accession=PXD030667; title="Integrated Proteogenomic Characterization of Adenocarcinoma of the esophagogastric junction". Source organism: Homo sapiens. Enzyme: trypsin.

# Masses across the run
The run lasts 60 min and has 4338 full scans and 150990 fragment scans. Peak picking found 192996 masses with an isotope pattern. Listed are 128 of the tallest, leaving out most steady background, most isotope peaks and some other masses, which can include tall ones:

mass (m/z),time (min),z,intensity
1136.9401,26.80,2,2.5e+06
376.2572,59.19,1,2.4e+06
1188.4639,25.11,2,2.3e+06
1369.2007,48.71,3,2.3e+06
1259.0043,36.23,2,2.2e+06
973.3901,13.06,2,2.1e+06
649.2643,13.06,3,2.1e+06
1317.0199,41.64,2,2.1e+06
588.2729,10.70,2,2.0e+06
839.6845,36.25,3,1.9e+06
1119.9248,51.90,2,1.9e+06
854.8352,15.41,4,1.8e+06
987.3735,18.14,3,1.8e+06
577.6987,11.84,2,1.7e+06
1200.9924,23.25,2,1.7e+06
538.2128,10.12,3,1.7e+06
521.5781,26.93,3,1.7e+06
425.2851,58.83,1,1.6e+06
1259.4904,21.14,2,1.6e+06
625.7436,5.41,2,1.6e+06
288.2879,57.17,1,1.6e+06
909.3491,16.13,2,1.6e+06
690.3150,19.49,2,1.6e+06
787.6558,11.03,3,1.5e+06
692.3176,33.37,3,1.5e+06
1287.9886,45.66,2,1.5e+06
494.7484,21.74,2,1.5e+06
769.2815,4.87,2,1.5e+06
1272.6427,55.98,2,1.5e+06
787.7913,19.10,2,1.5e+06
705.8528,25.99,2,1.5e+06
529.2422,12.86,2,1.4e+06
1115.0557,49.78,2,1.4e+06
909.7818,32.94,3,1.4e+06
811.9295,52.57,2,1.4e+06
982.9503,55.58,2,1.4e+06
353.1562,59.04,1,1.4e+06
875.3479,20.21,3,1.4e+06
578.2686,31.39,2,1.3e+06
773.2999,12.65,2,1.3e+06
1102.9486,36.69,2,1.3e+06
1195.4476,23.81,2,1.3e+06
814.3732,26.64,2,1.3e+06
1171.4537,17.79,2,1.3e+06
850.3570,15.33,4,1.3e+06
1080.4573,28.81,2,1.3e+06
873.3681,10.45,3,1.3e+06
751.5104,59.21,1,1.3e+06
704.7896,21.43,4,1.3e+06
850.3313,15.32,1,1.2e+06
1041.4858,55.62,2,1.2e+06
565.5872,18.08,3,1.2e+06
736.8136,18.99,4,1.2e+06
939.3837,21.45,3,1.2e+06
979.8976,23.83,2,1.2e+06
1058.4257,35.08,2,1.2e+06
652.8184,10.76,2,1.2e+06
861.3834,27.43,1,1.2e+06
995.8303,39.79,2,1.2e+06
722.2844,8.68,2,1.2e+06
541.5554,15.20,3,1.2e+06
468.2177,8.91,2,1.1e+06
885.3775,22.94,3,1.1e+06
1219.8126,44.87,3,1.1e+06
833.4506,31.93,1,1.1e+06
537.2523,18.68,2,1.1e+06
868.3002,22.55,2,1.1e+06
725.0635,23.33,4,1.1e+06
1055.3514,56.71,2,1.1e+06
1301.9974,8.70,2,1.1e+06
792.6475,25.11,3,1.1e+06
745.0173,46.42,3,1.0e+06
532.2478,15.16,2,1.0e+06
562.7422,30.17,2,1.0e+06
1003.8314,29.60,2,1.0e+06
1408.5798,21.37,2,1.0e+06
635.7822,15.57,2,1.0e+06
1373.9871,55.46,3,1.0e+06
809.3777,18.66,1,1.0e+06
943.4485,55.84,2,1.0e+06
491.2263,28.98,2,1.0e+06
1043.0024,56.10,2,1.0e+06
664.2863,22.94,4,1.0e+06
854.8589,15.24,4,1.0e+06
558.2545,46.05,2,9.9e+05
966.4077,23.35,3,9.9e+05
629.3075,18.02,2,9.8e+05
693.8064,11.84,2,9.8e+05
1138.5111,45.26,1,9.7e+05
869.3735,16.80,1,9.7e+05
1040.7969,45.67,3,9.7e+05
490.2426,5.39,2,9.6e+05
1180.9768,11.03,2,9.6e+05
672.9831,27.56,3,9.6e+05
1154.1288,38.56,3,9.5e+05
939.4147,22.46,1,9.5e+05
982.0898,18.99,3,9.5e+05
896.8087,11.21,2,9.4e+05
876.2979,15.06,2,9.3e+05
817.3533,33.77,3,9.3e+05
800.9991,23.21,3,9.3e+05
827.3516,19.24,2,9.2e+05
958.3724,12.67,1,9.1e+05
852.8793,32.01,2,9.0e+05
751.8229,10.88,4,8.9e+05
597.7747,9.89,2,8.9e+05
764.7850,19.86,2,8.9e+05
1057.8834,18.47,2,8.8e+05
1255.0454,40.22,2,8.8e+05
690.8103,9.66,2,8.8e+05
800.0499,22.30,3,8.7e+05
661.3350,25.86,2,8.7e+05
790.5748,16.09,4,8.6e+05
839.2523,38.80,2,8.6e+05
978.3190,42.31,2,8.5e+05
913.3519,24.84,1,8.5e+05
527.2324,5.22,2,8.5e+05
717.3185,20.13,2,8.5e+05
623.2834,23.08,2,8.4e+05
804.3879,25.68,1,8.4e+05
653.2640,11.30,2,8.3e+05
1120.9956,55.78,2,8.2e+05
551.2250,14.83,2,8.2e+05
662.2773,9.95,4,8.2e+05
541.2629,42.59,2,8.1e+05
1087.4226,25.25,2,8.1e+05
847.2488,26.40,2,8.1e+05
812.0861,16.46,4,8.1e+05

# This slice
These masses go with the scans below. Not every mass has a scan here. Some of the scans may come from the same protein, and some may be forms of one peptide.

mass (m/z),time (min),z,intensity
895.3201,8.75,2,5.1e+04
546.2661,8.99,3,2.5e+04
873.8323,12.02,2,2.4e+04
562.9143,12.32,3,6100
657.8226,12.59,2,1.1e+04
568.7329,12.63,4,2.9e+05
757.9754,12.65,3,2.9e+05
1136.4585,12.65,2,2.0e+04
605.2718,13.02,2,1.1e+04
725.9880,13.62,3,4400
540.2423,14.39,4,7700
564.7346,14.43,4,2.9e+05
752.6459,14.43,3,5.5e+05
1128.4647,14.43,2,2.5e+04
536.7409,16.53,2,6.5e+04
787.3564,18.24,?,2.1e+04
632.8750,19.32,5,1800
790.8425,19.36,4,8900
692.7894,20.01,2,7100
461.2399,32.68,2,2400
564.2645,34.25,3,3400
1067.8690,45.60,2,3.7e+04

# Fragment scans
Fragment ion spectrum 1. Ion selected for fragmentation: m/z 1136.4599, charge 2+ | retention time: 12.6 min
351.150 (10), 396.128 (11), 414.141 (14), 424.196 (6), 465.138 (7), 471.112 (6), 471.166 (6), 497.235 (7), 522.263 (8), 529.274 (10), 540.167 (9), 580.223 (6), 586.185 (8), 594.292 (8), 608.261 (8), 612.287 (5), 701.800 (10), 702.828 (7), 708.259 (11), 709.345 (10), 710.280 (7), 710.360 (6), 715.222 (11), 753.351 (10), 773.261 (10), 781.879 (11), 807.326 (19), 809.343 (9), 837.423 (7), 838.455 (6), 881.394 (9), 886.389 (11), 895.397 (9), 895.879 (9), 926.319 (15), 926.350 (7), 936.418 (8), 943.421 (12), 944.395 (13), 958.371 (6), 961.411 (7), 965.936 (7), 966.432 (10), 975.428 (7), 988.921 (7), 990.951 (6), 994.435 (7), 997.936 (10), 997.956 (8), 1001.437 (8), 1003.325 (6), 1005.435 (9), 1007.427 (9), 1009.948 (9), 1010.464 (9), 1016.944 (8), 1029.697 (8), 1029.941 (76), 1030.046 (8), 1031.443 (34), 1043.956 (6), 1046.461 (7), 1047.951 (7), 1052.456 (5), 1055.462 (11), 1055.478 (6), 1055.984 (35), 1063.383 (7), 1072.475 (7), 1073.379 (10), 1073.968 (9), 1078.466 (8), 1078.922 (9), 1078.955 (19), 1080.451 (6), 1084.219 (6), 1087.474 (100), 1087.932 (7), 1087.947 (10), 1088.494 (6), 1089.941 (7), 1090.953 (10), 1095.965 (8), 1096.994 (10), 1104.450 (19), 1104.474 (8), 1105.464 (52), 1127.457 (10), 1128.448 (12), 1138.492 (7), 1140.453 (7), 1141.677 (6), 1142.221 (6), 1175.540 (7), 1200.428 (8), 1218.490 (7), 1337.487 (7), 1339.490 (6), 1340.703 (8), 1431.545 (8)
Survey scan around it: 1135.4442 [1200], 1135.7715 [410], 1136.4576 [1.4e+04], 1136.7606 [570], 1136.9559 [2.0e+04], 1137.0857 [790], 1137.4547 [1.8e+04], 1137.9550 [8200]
Assignment: M(+15.99)HEGDEGPGHHHKPGLGEGT(+79.97)P [very strong, 99%]
Protein: Protein S100-A9 (S100A9, P06702)
Assigned peaks: 1087.474 -> precursor-H3PO4++, 1029.941 -> b20-H3PO4++, 807.326 -> y8, 926.319 -> b9, 414.141 -> b3, 715.222 -> b6, 396.128 -> b3-H2O, 1055.462 -> y10-NH3, 886.389 -> b17-H2O++, 709.345 -> y8-H3PO4, 1127.457 -> precursor-H2O++, 1078.922 -> b20++, 540.167 -> y5, 895.397 -> b17++, 586.185 -> b5, 1200.428 -> b11, 710.280 -> y7, 1072.475 -> y10, 994.435 -> y19++, 465.138 -> y4-H2O, 1063.383 -> b10, 1337.487 -> b12, 471.166 -> b4, 612.287 -> y7-H3PO4

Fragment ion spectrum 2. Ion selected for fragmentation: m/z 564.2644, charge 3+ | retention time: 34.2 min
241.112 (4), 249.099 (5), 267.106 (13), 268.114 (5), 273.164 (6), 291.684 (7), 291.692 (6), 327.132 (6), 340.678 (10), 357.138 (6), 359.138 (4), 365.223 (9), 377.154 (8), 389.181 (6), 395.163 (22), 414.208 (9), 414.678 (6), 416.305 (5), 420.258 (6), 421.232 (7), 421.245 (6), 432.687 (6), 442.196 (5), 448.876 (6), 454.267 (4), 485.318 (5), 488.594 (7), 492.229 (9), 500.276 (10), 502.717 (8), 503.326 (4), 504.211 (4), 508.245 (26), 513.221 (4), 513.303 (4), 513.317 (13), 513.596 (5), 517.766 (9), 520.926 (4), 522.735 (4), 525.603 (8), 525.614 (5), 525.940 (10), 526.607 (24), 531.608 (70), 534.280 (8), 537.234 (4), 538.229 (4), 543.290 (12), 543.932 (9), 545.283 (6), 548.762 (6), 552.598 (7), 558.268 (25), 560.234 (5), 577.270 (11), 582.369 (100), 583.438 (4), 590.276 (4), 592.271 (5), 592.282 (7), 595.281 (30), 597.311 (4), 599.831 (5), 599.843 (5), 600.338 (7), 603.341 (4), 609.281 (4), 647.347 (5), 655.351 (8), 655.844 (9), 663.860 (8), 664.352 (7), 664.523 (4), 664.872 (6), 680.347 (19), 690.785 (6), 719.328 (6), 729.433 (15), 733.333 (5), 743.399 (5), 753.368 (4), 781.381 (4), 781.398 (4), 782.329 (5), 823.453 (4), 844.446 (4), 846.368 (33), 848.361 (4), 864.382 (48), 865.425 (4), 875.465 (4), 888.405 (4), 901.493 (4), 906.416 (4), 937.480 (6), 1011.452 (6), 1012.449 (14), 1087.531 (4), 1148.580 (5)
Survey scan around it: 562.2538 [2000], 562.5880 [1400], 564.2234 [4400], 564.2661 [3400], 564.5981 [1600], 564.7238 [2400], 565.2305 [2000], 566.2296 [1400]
Assignment: EHQISPGDFPS(+79.97)LRK [very strong, 99%]
Protein: EH domain-containing protein 1 (EHD1, Q9H4M9)
Assigned peaks: 582.369 -> y5-H3PO4, 531.608 -> precursor-H3PO4+++, 864.382 -> b8, 846.368 -> b8-H2O, 595.281 -> b5, 508.245 -> b4, 558.268 -> precursor-H2O+++, 395.163 -> b3, 680.347 -> y5, 729.433 -> y6-H3PO4, 267.106 -> b2, 543.290 -> y10-H3PO4++, 577.270 -> b5-H2O, 340.678 -> y5++, 365.223 -> y6-H3PO4++, 414.208 -> y6++, 663.860 -> y12-H3PO4++, 377.154 -> b3-H2O, 592.282 -> y10++, 600.338 -> y11-H3PO4++ iso1, 548.762 -> y9++, 1011.452 -> b9, 291.692 -> y5-H3PO4++, 357.138 -> int SPGD, 416.305 -> y3, 599.831 -> y11-H3PO4++, 249.099 -> b2-H2O, 485.318 -> y4-H3PO4, 781.381 -> y13++, 901.493 -> y8-H3PO4

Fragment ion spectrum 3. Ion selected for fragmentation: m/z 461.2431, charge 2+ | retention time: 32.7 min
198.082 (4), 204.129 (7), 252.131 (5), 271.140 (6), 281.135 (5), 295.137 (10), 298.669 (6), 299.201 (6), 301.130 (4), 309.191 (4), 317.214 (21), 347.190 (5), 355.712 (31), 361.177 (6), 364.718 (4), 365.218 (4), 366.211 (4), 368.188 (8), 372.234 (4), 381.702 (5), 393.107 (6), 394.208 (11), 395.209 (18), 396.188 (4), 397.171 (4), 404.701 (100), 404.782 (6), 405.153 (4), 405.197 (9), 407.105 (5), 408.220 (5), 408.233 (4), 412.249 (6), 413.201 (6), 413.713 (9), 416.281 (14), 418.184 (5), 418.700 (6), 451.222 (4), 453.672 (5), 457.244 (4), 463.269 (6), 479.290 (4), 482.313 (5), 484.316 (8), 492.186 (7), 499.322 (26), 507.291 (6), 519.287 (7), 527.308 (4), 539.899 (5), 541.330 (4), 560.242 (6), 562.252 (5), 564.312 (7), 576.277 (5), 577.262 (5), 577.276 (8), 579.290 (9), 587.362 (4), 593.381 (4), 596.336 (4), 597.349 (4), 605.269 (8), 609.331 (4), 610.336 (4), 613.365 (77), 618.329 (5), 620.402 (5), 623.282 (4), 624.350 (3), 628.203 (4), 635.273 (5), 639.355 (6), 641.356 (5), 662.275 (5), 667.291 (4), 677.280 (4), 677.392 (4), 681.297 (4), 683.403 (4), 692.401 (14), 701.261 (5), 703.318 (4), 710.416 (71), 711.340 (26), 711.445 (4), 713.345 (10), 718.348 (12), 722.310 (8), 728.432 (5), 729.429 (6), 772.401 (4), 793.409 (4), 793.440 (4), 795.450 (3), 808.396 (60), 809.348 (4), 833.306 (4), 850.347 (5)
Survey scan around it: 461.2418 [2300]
Assignment: LPNT(+79.97)VLGK [very strong, 99%]
Protein: EH domain-containing protein 1 (EHD1, Q9H4M9)
Assigned peaks: 404.701 -> y7++, 613.365 -> y6-H3PO4, 710.416 -> y7-H3PO4, 808.396 -> y7, 355.712 -> y7-H3PO4++, 711.340 -> y6, 499.322 -> y5-H3PO4, 317.214 -> y3, 416.281 -> y4, 718.348 -> b6, 579.290 -> y5-H2O, 605.269 -> b5, 492.186 -> int PNT(+79.97)V, 507.291 -> b5-H3PO4, 412.249 -> precursor-H3PO4++, 408.220 -> b4-H3PO4, 396.188 -> y7-NH3++, 677.392 -> b7-H3PO4

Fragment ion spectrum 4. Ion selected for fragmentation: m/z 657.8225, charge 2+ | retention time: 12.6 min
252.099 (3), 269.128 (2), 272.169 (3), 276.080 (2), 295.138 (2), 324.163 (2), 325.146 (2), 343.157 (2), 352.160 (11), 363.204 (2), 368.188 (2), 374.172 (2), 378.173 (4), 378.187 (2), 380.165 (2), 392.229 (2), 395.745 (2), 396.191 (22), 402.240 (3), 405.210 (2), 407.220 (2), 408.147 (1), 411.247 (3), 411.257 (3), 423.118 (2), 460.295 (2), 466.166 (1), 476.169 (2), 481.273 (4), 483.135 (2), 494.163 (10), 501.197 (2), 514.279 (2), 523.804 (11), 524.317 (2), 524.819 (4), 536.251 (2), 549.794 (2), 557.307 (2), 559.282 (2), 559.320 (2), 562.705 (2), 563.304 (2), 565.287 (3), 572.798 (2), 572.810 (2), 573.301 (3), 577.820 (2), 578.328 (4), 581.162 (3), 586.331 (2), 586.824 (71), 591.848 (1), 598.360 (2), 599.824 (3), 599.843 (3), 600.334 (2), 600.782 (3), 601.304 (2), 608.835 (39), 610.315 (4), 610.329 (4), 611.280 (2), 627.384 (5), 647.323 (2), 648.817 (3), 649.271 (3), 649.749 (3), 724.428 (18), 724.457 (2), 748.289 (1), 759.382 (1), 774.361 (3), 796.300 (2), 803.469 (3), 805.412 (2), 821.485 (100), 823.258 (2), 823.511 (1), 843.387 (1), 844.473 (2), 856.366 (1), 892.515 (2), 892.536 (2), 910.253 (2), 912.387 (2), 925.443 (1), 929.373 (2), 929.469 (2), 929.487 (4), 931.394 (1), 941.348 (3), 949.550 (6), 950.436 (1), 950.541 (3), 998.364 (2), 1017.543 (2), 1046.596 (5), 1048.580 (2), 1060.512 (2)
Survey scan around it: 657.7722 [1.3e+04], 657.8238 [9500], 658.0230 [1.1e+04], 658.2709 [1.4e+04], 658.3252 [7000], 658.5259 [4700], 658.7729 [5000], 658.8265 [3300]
Assignment: TS(+79.97)PGAPPPASKPK [weak, 60%] or T(+79.97)SPGAPPPASKPK [weak, 40%]
Protein: Iroquois-class homeodomain protein IRX-2 (IRX2, Q9BZI1)
Assigned peaks (first sequence): 821.485 -> y8, 608.835 -> precursor-H3PO4++, 396.191 -> b5-H3PO4, 724.428 -> y7, 523.804 -> y11++, 494.163 -> b5, 949.550 -> y10, 627.384 -> y6, 1046.596 -> y11, 578.328 -> int PPPASK, 411.247 -> y8++, 803.469 -> y8-H2O, 402.240 -> y8-H2O++, 648.817 -> precursor-H2O++, 536.251 -> b11++, 325.146 -> b4-H3PO4, 363.204 -> int APPP, 892.515 -> y9, 466.166 -> a5, 856.366 -> b9

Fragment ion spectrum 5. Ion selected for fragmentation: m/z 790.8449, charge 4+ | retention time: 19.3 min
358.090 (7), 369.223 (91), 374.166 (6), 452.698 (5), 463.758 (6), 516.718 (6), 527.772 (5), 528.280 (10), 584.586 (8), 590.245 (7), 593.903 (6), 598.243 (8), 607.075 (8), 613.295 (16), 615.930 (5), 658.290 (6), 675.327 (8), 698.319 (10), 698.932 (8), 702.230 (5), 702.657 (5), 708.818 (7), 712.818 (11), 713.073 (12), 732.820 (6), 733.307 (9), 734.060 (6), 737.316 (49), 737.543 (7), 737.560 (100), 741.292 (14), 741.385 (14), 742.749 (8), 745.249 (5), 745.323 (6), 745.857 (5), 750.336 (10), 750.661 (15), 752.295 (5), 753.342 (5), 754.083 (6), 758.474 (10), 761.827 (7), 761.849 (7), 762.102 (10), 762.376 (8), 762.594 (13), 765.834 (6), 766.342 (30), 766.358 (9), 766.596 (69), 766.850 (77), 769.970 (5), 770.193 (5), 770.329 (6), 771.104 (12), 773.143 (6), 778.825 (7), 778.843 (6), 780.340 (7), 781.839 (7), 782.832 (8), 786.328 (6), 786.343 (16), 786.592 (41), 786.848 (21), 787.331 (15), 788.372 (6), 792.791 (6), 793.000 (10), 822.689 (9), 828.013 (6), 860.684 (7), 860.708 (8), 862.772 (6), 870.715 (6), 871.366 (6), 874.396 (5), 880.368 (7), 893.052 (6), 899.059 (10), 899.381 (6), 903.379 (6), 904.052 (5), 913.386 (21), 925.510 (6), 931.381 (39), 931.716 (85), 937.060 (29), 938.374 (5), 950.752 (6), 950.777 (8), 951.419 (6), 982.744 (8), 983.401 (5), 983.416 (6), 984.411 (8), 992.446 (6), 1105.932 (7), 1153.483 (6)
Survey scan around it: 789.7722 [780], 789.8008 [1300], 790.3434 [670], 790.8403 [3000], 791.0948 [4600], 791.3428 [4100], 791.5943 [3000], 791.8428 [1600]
Assignment: TLHTEDTDHQHTAS(+79.97)HGEEEALKEDPPR [strong, 85%] or TLHTEDTDHQHT(+79.97)ASHGEEEALKEDPPR [very weak, 5%]
Protein: GATOR2 complex protein WDR59 (WDR59, Q6PJI9)
Assigned peaks (first sequence): 737.560 -> y25++++ iso1, 369.223 -> y3, 931.716 -> b24+++ iso1, 737.316 -> y25++++, 786.592 -> precursor-NH3++++, 931.381 -> b24+++, 937.060 -> y24+++, 786.848 -> precursor-NH3++++ iso1, 913.386 -> b8, 613.295 -> y5, 786.343 -> precursor-H2O++++, 741.385 -> y6, 766.358 -> precursor-H3PO4++++, 982.744 -> y25+++, 708.818 -> b12++, 780.340 -> b7-H2O, 903.379 -> y23+++, 788.372 -> y14-H3PO4++, 925.510 -> y8, 658.290 -> b11++, 983.416 -> y17-NH3++, 893.052 -> b23+++, 778.843 -> b14-H3PO4++, 516.718 -> b9-H2O++, 615.930 -> y16+++, 527.772 -> y9++

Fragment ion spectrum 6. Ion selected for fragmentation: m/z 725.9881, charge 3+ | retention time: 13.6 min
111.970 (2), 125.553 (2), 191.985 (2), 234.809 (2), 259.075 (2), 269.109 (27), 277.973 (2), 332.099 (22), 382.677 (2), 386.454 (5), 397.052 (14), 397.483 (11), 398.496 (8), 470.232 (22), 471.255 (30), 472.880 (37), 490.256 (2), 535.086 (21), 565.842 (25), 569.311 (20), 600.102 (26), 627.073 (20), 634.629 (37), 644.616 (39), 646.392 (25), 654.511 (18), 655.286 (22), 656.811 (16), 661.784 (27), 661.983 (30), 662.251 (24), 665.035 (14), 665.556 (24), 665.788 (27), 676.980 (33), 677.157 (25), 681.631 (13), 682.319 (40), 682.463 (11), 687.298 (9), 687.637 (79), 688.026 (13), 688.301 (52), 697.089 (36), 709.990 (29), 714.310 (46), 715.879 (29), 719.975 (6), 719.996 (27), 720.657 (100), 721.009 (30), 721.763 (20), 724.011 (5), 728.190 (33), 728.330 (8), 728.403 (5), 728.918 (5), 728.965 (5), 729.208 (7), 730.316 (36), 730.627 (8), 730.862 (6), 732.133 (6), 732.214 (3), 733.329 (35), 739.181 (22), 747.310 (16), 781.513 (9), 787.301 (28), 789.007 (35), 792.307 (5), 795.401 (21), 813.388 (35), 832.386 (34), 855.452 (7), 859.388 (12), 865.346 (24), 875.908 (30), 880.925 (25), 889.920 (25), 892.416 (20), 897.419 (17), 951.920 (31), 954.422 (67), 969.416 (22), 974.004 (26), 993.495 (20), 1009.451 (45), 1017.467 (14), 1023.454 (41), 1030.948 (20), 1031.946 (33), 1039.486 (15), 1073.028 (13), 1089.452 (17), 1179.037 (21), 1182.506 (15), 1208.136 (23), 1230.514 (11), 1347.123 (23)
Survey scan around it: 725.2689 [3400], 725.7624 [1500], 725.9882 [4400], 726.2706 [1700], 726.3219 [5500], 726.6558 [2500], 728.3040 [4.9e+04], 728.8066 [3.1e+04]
Assignment: MHEGDEGPGHHHKPGLGEGTP [very weak, 30%]
Protein: Protein S100-A9 (S100A9, P06702), if the peptide is right
Assigned peaks: 954.422 -> y19++, 951.920 -> b18++, 269.109 -> b2, 719.996 -> precursor-H2O+++, 880.925 -> y18-H2O++, 889.920 -> y18++, 1030.948 -> b20++, 855.452 -> y9, 730.862 -> y15-NH3++

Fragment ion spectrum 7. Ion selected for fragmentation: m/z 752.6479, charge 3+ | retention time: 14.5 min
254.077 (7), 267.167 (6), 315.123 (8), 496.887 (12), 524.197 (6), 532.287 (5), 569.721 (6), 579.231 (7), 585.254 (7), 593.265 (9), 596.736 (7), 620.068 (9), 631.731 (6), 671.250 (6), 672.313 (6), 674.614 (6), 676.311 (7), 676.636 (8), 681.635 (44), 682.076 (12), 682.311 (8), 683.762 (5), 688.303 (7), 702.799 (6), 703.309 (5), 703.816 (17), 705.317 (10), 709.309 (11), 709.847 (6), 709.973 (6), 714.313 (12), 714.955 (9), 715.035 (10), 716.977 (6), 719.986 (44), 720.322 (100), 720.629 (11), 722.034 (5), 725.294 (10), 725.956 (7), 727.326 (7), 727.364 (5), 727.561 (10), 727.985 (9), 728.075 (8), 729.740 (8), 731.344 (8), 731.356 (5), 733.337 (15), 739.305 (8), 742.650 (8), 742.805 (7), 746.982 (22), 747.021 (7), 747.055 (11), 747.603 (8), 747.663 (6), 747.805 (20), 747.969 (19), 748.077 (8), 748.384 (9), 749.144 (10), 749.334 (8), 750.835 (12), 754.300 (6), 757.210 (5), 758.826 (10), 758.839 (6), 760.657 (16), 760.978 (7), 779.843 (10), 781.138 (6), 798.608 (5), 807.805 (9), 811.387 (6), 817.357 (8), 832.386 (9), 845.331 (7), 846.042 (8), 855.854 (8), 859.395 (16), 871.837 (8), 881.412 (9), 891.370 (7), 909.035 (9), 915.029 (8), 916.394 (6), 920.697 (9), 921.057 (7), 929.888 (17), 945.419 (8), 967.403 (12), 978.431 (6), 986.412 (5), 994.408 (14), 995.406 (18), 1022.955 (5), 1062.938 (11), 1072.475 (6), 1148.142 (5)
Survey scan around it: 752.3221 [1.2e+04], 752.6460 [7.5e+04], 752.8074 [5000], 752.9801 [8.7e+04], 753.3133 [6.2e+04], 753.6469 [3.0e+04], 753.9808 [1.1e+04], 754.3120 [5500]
Assignment: MHEGDEGPGHHHKPGLGEGT(+79.97)P [strong, 90%]
Protein: Protein S100-A9 (S100A9, P06702)
Assigned peaks: 720.322 -> precursor-H3PO4+++ iso1, 719.986 -> precursor-H3PO4+++, 929.888 -> y18++, 994.408 -> y19++, 750.835 -> y14++, 1062.938 -> y20++, 725.294 -> b13++, 945.419 -> y19-H3PO4++, 524.197 -> b10++, 1072.475 -> y10

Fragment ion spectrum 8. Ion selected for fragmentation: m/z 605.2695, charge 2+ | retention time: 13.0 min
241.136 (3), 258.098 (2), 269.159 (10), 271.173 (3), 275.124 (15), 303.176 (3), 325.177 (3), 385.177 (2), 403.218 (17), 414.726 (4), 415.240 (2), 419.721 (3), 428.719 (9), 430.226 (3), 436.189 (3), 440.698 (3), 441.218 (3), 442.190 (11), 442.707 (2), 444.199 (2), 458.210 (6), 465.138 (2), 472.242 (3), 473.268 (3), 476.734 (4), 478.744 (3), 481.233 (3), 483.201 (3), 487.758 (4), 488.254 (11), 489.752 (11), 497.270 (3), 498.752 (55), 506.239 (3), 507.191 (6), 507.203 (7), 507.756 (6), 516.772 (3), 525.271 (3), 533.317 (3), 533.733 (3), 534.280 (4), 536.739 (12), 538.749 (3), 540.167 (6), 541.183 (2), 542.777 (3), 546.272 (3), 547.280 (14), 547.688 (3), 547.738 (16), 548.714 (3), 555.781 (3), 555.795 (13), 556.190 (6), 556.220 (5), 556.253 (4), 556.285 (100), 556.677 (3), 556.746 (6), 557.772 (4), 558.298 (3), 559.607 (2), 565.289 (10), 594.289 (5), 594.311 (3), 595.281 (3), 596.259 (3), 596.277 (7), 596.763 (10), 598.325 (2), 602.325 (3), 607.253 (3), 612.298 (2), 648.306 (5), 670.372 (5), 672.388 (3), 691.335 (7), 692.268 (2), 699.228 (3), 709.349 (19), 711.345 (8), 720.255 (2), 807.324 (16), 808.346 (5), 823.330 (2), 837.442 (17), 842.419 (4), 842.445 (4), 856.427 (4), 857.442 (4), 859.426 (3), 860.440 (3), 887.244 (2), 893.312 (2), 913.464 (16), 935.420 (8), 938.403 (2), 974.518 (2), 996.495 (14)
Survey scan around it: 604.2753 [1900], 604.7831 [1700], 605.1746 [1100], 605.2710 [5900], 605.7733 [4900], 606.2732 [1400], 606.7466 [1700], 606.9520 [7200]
Against scan 1, the neutral mass is about 1062.38 Da lighter. Shared peaks include scan 1's y5 and y8. Shifted by that mass, divided by the ion's charge: that scan's b20++ to 547.738 (b10++ here).
Assignment: HHKPGLGEGT(+79.97)P [very strong, 99%]
Protein: Protein S100-A9 (S100A9, P06702)
Assigned peaks: 556.285 -> precursor-H3PO4++, 498.752 -> b10-H3PO4++, 709.349 -> y8-H3PO4, 837.442 -> y9-H3PO4, 403.218 -> b3, 807.324 -> y8, 913.464 -> b9, 547.738 -> b10++, 275.124 -> b2, 996.495 -> b10-H3PO4, 536.739 -> y10++, 442.190 -> y5-H3PO4, 596.763 -> precursor-NH3++, 428.719 -> b8++, 935.420 -> y9, 540.167 -> y5, 670.372 -> b6, 487.758 -> y10-H3PO4++, 856.427 -> b8, 419.721 -> b8-H2O++, 596.259 -> precursor-H2O++, 612.298 -> y7-H3PO4, 465.138 -> y4-H2O, 692.268 -> y7-H2O

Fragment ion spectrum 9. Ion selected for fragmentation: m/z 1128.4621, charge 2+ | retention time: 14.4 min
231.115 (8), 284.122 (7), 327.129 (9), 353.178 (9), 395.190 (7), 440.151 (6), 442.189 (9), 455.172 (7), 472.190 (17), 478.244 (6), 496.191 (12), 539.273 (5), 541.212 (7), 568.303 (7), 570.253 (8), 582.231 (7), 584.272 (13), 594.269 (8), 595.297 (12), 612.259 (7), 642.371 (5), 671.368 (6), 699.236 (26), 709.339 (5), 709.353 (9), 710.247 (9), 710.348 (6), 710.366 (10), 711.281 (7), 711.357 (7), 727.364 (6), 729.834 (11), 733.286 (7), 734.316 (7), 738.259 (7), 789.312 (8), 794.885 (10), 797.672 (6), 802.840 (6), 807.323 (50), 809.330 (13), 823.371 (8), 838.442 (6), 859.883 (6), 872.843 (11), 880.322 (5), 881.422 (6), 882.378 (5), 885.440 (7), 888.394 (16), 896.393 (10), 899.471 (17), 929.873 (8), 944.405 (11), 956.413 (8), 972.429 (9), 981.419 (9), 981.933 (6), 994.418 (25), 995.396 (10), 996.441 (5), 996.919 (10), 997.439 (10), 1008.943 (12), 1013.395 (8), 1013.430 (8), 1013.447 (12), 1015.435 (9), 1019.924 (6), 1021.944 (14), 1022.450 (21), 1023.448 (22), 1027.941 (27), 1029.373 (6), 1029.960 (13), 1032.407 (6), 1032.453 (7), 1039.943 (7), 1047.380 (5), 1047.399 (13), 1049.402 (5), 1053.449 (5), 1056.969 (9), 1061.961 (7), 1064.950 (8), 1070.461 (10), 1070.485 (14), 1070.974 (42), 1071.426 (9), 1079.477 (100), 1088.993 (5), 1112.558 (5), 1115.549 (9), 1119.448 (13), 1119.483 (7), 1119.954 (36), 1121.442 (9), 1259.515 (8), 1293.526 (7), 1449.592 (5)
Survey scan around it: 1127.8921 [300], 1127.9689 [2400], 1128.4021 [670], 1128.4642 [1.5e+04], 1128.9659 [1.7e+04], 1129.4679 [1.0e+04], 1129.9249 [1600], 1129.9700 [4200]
Relative to scan 1, this peptide measures about 16.00 Da lighter. Shared peaks include that scan's y8 and y19++. Moved by the same mass: that scan's b4 to 455.172, b6 to 699.236, b10 to 1047.399.
Assignment: MHEGDEGPGHHHKPGLGEGT(+79.97)P [strong, 90%]
Protein: Protein S100-A9 (S100A9, P06702)
Assigned peaks: 1079.477 -> precursor-H3PO4++, 807.323 -> y8, 1119.954 -> precursor-NH3++, 699.236 -> b6, 994.418 -> y19++, 1022.450 -> b20-H3PO4++ iso1, 1021.944 -> b20-H3PO4++, 1047.399 -> b10, 1119.448 -> precursor-H2O++, 794.885 -> y16-H3PO4++, 709.353 -> y8-H3PO4, 442.189 -> y5-H3PO4, 789.312 -> y8-H2O, 455.172 -> b4, 284.122 -> int EGP, 738.259 -> b7-H2O, 1029.373 -> b10-H2O, 1449.592 -> b13

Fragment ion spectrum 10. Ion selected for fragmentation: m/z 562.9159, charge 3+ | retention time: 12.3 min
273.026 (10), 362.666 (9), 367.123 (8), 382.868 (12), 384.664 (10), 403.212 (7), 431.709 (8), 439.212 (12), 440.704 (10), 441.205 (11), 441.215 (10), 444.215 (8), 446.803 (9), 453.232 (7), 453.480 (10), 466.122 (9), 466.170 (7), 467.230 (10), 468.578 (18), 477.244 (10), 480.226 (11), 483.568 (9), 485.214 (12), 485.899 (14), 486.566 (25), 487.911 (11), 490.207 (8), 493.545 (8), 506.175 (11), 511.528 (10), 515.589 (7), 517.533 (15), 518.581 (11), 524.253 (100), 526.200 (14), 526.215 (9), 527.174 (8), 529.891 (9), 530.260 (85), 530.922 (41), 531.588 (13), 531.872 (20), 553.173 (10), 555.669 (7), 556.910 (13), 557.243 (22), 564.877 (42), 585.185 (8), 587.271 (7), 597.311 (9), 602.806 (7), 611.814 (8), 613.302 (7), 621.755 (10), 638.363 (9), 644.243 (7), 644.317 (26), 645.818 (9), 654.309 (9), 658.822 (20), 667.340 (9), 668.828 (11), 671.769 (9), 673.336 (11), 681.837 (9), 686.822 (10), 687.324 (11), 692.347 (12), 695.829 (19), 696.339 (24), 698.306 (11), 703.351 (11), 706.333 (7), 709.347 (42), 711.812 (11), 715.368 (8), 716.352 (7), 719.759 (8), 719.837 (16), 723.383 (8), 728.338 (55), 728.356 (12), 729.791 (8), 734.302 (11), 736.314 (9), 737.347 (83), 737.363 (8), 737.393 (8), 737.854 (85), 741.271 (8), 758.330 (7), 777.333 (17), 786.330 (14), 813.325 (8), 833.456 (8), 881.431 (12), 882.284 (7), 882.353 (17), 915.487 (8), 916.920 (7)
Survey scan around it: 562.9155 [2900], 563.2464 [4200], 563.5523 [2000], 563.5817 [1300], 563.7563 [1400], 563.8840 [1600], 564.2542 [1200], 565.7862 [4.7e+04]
Assignment: unknown

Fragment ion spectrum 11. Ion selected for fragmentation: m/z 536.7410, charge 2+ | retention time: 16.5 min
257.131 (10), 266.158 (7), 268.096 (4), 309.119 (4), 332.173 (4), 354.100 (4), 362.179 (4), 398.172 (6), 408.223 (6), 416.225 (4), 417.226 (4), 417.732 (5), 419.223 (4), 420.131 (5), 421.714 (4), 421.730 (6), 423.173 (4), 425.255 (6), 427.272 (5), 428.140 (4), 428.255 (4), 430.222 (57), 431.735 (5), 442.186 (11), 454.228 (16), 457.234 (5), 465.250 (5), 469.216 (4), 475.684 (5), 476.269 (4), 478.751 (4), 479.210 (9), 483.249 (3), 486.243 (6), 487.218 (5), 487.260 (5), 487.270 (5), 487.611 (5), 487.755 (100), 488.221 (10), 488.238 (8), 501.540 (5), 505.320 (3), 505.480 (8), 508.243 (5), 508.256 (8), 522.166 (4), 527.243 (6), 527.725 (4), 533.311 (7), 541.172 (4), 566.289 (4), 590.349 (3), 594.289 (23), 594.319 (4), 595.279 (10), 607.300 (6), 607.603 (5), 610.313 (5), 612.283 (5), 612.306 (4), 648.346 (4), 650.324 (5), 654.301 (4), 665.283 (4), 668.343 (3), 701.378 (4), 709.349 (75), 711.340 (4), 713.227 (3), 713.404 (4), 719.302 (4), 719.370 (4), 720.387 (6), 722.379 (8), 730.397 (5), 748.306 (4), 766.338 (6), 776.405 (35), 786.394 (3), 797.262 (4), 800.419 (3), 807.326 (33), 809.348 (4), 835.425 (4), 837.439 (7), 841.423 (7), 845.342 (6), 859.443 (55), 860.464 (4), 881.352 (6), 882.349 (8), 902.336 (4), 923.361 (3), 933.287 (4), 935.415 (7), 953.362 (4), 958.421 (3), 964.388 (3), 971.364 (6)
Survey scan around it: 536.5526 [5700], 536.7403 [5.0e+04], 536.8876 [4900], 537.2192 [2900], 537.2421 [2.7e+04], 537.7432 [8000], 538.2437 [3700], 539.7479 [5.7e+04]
Relative to scan 8, this peptide measures about 137.06 Da lighter. Shared peaks include that scan's y8 and y9. Moved by the same mass, divided by the ion's charge: scan 8's b3 to 266.158 (b2 here), b6 to 533.311 (b5 here), b8 to 719.370 (b7 here), b9 to 776.405 (b8 here), b10++ to 479.210 (b9++ here).
Assignment: HKPGLGEGT(+79.97)P [very strong, 99%]
Protein: Protein S100-A9 (S100A9, P06702)
Assigned peaks: 487.755 -> precursor-H3PO4++, 709.349 -> y8-H3PO4, 430.222 -> b9-H3PO4++, 859.443 -> b9-H3PO4, 776.405 -> b8, 807.326 -> y8, 454.228 -> int PGLGE, 442.186 -> y5-H3PO4, 479.210 -> b9++, 533.311 -> b5, 935.415 -> y9, 266.158 -> b2, 837.439 -> y9-H3PO4, 419.223 -> y9-H3PO4++, 522.166 -> y5-H2O, 354.100 -> y3, 719.370 -> b7, 527.725 -> precursor-H2O++, 612.306 -> y7-H3PO4, 701.378 -> b7-H2O, 590.349 -> b6, 505.320 -> a5

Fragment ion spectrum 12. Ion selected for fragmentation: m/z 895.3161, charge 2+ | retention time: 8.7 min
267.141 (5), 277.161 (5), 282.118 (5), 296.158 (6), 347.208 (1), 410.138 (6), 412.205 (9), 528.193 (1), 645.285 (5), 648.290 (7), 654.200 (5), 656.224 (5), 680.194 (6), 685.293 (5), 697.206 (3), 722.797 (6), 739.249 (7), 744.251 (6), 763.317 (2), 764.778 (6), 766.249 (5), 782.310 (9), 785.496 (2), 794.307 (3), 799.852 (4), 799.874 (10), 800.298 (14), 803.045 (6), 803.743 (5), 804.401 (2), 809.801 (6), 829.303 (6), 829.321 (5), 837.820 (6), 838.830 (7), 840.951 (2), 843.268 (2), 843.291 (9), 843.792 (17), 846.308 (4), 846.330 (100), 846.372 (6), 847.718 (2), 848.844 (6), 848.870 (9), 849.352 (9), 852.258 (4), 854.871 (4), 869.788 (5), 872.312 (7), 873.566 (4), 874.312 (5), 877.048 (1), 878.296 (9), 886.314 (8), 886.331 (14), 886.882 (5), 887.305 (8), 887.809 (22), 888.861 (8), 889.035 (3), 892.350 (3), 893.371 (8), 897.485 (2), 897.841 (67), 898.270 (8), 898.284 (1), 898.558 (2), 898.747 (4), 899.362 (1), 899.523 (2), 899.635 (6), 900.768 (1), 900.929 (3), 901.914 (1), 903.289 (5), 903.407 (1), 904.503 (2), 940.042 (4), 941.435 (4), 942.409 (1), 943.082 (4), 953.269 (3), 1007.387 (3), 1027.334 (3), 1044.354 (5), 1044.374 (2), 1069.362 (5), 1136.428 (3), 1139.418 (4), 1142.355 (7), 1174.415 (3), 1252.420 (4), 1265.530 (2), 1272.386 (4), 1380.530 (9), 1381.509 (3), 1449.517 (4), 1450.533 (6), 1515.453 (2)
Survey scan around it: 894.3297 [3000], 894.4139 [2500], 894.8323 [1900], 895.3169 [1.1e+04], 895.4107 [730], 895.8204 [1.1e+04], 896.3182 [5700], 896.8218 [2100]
Assignment: NKS(+79.97)EDEDEDEGDATR [very strong, 99%]
Protein: Iroquois-class homeodomain protein IRX-2 (IRX2, Q9BZI1)
Assigned peaks: 846.330 -> precursor-H3PO4++, 800.298 -> b7-H3PO4, 1380.530 -> y12, 886.314 -> precursor-H2O++, 648.290 -> y6, 1142.355 -> b9, 829.303 -> y14-H2O++, 410.138 -> b3, 654.200 -> b5, 1449.517 -> y13-H3PO4, 1136.428 -> y10, 1007.387 -> y9, 892.350 -> y8, 1027.334 -> b8, 763.317 -> y7, 1044.374 -> b9-H3PO4, 347.208 -> y3, 898.284 -> b7

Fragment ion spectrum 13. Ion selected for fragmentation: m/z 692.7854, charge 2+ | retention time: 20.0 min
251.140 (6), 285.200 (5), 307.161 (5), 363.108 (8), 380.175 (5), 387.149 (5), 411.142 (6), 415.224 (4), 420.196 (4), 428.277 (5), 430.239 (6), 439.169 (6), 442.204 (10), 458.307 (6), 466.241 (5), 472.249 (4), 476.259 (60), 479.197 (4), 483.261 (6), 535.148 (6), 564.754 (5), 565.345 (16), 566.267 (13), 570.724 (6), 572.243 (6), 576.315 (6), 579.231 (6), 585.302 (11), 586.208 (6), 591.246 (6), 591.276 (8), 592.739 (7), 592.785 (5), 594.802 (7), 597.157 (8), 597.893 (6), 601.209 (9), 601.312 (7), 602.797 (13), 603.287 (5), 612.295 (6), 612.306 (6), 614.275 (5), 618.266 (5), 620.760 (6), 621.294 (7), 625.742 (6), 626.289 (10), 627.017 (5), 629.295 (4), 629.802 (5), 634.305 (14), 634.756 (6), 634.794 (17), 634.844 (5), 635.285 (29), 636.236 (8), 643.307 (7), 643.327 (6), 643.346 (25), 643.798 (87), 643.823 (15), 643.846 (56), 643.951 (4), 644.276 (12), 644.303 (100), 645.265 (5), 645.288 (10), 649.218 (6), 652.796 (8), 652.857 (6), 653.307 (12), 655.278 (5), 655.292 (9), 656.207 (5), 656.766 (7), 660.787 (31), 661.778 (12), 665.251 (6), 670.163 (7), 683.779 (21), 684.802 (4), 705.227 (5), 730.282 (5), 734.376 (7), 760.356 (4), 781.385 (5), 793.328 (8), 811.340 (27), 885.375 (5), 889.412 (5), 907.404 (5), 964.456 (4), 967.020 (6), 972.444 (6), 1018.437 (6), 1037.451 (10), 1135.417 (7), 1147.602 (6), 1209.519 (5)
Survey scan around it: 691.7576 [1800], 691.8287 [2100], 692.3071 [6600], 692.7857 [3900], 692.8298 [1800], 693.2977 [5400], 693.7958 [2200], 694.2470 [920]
Assignment: HLM(+15.99)EQSS(+79.97)PGFR [moderate, 75%] or HLM(+15.99)EQS(+79.97)SPGFR [very weak, 15%]
Protein: Pleckstrin homology domain-containing family S member 1 (PLEKHS1, Q5SXH7)
Assigned peaks (first sequence): 643.798 -> precursor-H3PO4++, 476.259 -> y4, 660.787 -> precursor-CH4SO++, 811.340 -> b7-H3PO4, 683.779 -> precursor-H2O++, 655.292 -> b5, 730.282 -> y6, 380.175 -> b3-H2O, 889.412 -> y8-H3PO4

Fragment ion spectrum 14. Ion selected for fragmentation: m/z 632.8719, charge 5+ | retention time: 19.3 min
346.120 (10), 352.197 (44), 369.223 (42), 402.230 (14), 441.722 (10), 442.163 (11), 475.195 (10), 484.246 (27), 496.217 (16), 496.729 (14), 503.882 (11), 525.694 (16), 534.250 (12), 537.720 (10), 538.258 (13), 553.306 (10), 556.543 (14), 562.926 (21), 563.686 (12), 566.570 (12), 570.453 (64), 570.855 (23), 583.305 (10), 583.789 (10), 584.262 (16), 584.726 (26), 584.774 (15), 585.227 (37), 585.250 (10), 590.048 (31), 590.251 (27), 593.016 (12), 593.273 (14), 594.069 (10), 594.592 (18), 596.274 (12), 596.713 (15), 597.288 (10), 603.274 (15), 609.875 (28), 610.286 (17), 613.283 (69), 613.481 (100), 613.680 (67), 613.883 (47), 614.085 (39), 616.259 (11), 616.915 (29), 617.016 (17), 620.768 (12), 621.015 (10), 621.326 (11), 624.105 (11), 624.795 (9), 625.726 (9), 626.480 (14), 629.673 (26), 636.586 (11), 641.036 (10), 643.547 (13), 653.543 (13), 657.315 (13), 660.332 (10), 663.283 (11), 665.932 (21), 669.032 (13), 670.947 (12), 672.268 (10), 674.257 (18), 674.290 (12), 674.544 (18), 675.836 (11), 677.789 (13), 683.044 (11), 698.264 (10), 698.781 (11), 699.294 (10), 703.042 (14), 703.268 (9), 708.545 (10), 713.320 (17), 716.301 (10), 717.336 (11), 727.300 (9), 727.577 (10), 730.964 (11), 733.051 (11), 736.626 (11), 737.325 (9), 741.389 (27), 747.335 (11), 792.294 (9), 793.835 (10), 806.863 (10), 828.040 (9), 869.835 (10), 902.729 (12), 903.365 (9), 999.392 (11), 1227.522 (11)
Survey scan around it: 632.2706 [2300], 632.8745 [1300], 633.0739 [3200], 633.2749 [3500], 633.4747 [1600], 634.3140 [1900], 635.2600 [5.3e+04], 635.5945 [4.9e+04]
Assignment: T(+79.97)LHTEDTDHQHTASHGEEEALKEDPPR [very weak, 25%] or TLHT(+79.97)EDTDHQHTASHGEEEALKEDPPR [very weak, 15%] or TLHTEDT(+79.97)DHQHTASHGEEEALKEDPPR [very weak, 10%] or TLHTEDTDHQHTAS(+79.97)HGEEEALKEDPPR [very weak, 5%]
Protein: GATOR2 complex protein WDR59 (WDR59, Q6PJI9), if the peptide is right
Assigned peaks (first sequence): 613.283 -> y5, 352.197 -> y3-NH3, 369.223 -> y3, 616.915 -> b16+++, 484.246 -> y4, 741.389 -> y6, 596.274 -> y5-NH3, 583.789 -> y10-NH3++, 583.305 -> y10-H2O++, 698.264 -> b11++

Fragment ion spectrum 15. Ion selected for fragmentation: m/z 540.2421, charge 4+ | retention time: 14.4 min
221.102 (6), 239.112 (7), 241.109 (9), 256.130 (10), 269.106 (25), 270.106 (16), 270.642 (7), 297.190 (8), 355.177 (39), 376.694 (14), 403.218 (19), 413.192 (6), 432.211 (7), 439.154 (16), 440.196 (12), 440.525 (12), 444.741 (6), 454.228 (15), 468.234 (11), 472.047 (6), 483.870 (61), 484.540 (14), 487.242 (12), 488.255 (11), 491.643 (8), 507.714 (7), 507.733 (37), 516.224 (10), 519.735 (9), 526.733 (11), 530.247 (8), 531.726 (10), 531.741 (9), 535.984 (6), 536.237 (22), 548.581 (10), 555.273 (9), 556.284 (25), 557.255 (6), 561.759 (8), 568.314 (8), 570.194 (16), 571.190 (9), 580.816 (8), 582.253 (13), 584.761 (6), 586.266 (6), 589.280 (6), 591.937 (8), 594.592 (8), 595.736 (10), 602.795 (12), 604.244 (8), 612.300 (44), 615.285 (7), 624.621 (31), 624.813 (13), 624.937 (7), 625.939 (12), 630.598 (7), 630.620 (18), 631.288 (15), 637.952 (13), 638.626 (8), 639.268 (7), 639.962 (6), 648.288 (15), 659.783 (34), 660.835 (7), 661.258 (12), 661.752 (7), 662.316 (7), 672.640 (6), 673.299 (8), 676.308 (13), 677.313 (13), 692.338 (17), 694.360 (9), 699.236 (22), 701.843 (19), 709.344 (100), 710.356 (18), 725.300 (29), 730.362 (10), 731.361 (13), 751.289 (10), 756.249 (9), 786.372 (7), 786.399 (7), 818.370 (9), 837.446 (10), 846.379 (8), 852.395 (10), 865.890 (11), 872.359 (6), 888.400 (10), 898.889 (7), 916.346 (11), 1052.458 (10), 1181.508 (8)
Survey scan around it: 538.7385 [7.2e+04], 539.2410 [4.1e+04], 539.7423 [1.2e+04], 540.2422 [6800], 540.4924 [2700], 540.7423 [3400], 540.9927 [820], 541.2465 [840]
Assignment: MHEGDEGPGHHHKPGLGEGT(-18.01)P [weak, 60%] or MHEGDEGPGHHHKPGLGE(-18.01)GTP [very weak, 25%]
Protein: Protein S100-A9 (S100A9, P06702)
Assigned peaks (first sequence): 709.344 -> y8, 483.870 -> b13+++, 612.300 -> y7, 725.300 -> b13++, 556.284 -> y11++, 269.106 -> b2, 699.236 -> b6, 403.218 -> int HHK, 701.843 -> y14++, 630.620 -> y19+++, 270.106 -> int EGT(-18.01), 570.194 -> b5, 439.154 -> int HEGD, 454.228 -> int PGLGE, 624.813 -> y12++, 676.308 -> y20+++, 661.258 -> b12++, 487.242 -> y15+++, 468.234 -> y14+++, 837.446 -> y9, 852.395 -> y17++, 730.362 -> y15++, 256.130 -> y3, 516.224 -> b14+++, 241.109 -> a2, 756.249 -> b7, 555.273 -> y6, 591.937 -> b17+++, 786.372 -> y16-NH3++, 535.984 -> precursor-NH3++++

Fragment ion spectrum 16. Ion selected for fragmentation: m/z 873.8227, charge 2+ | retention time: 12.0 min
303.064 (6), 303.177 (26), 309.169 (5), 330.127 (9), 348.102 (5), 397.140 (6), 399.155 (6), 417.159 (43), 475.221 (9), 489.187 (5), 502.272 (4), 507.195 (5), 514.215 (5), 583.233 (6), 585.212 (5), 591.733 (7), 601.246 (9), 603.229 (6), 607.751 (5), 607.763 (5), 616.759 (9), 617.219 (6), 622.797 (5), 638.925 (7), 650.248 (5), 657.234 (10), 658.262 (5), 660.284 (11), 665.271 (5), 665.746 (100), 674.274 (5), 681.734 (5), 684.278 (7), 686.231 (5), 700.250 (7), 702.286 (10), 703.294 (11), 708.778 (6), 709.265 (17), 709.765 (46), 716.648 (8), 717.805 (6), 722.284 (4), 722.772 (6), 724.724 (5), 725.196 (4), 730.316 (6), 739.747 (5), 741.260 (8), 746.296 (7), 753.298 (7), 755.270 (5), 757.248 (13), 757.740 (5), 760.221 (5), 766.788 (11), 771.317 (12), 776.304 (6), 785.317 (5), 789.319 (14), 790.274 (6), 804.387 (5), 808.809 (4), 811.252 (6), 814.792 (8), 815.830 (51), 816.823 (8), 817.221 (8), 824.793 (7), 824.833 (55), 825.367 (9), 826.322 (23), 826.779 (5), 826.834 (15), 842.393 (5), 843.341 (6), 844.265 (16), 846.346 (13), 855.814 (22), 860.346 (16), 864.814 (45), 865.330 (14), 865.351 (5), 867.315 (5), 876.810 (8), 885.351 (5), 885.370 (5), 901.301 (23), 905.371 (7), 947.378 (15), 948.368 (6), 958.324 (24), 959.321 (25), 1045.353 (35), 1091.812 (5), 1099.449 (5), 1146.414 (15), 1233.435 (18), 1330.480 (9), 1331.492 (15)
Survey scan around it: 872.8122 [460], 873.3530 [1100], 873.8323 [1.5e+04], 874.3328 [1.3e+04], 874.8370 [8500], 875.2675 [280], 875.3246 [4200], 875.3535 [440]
Assignment: VDDSPSTSGGSS(+79.97)DGDQR [strong, 95%] or VDDSPSTSGGS(+79.97)SDGDQR [very weak, 5%]
Protein: Ubiquitin-conjugating enzyme E2 E2 (UBE2E2, Q96LR5)
Assigned peaks (first sequence): 665.746 -> y13++, 824.833 -> precursor-H3PO4++, 864.814 -> precursor-H2O++, 417.159 -> b4, 1045.353 -> y10, 303.177 -> y2, 959.321 -> y9 iso1, 958.324 -> y9, 901.301 -> y8, 1233.435 -> y12, 709.265 -> y14++, 860.346 -> y9-H3PO4, 1146.414 -> y11, 1331.492 -> y13 iso1, 947.378 -> y10-H3PO4, 789.319 -> b8, 757.248 -> y6, 846.346 -> b9, 771.317 -> b8-H2O, 660.284 -> y14-H3PO4++, 766.788 -> y15++, 702.286 -> b7, 657.234 -> y13-NH3++, 1330.480 -> y13, 475.221 -> y4, 616.759 -> y13-H3PO4++, 601.246 -> b6, 330.127 -> b3, 746.296 -> y7-H3PO4, 700.250 -> y14-H2O++, 684.278 -> b7-H2O, 583.233 -> b6-H2O, 399.155 -> b4-H2O, 617.219 -> y12++, 885.351 -> b10-H2O, 514.215 -> b5

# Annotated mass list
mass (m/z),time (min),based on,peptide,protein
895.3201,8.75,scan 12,NKS(+79.97)EDEDEDEGDATR,IRX2
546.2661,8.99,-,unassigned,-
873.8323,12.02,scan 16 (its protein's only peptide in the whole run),VDDSPSTSGGSS(+79.97)DGDQR (site uncertain),UBE2E2 (rests on one peptide)
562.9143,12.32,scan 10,unassigned,-
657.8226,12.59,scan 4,TS(+79.97)PGAPPPASKPK (site uncertain),IRX2
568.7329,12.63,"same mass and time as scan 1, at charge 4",M(+15.99)HEGDEGPGHHHKPGLGEGT(+79.97)P,S100A9
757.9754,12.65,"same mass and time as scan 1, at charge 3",M(+15.99)HEGDEGPGHHHKPGLGEGT(+79.97)P,S100A9
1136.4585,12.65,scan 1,M(+15.99)HEGDEGPGHHHKPGLGEGT(+79.97)P,S100A9
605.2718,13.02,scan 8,HHKPGLGEGT(+79.97)P,S100A9
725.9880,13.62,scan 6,MHEGDEGPGHHHKPGLGEGTP (only a guess),"S100A9, if the peptide is right"
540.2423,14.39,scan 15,MHEGDEGPGHHHKPGLGEGT(-18.01)P (site uncertain),S100A9
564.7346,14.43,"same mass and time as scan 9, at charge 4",MHEGDEGPGHHHKPGLGEGT(+79.97)P,S100A9
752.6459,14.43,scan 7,MHEGDEGPGHHHKPGLGEGT(+79.97)P,S100A9
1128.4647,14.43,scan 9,MHEGDEGPGHHHKPGLGEGT(+79.97)P,S100A9
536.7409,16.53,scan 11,HKPGLGEGT(+79.97)P,S100A9
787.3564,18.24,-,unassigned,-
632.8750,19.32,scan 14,T(+79.97)LHTEDTDHQHTASHGEEEALKEDPPR (only a guess),"WDR59, if the peptide is right"
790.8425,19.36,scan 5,TLHTEDTDHQHTAS(+79.97)HGEEEALKEDPPR (site uncertain),WDR59
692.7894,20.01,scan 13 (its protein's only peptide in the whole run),HLM(+15.99)EQSS(+79.97)PGFR (site uncertain),PLEKHS1 (rests on one peptide)
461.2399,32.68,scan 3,LPNT(+79.97)VLGK,EHD1
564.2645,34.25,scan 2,EHQISPGDFPS(+79.97)LRK,EHD1
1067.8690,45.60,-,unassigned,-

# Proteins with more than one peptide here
- Scans 1, 7, 8, 9, 11 and 15: 3 peptides of Protein S100-A9 (S100A9, P06702). These scans cover residues 94-114 of its 114 residues. Scan 6 may belong here too.
- Scans 2 and 3: 2 peptides of EH domain-containing protein 1 (EHD1, Q9H4M9). These scans cover residues 345-358 and 476-483 of its 534 residues.
- Scans 4 and 12: 2 peptides of Iroquois-class homeodomain protein IRX-2 (IRX2, Q9BZI1). These scans cover residues 184-198 and 316-328 of its 471 residues.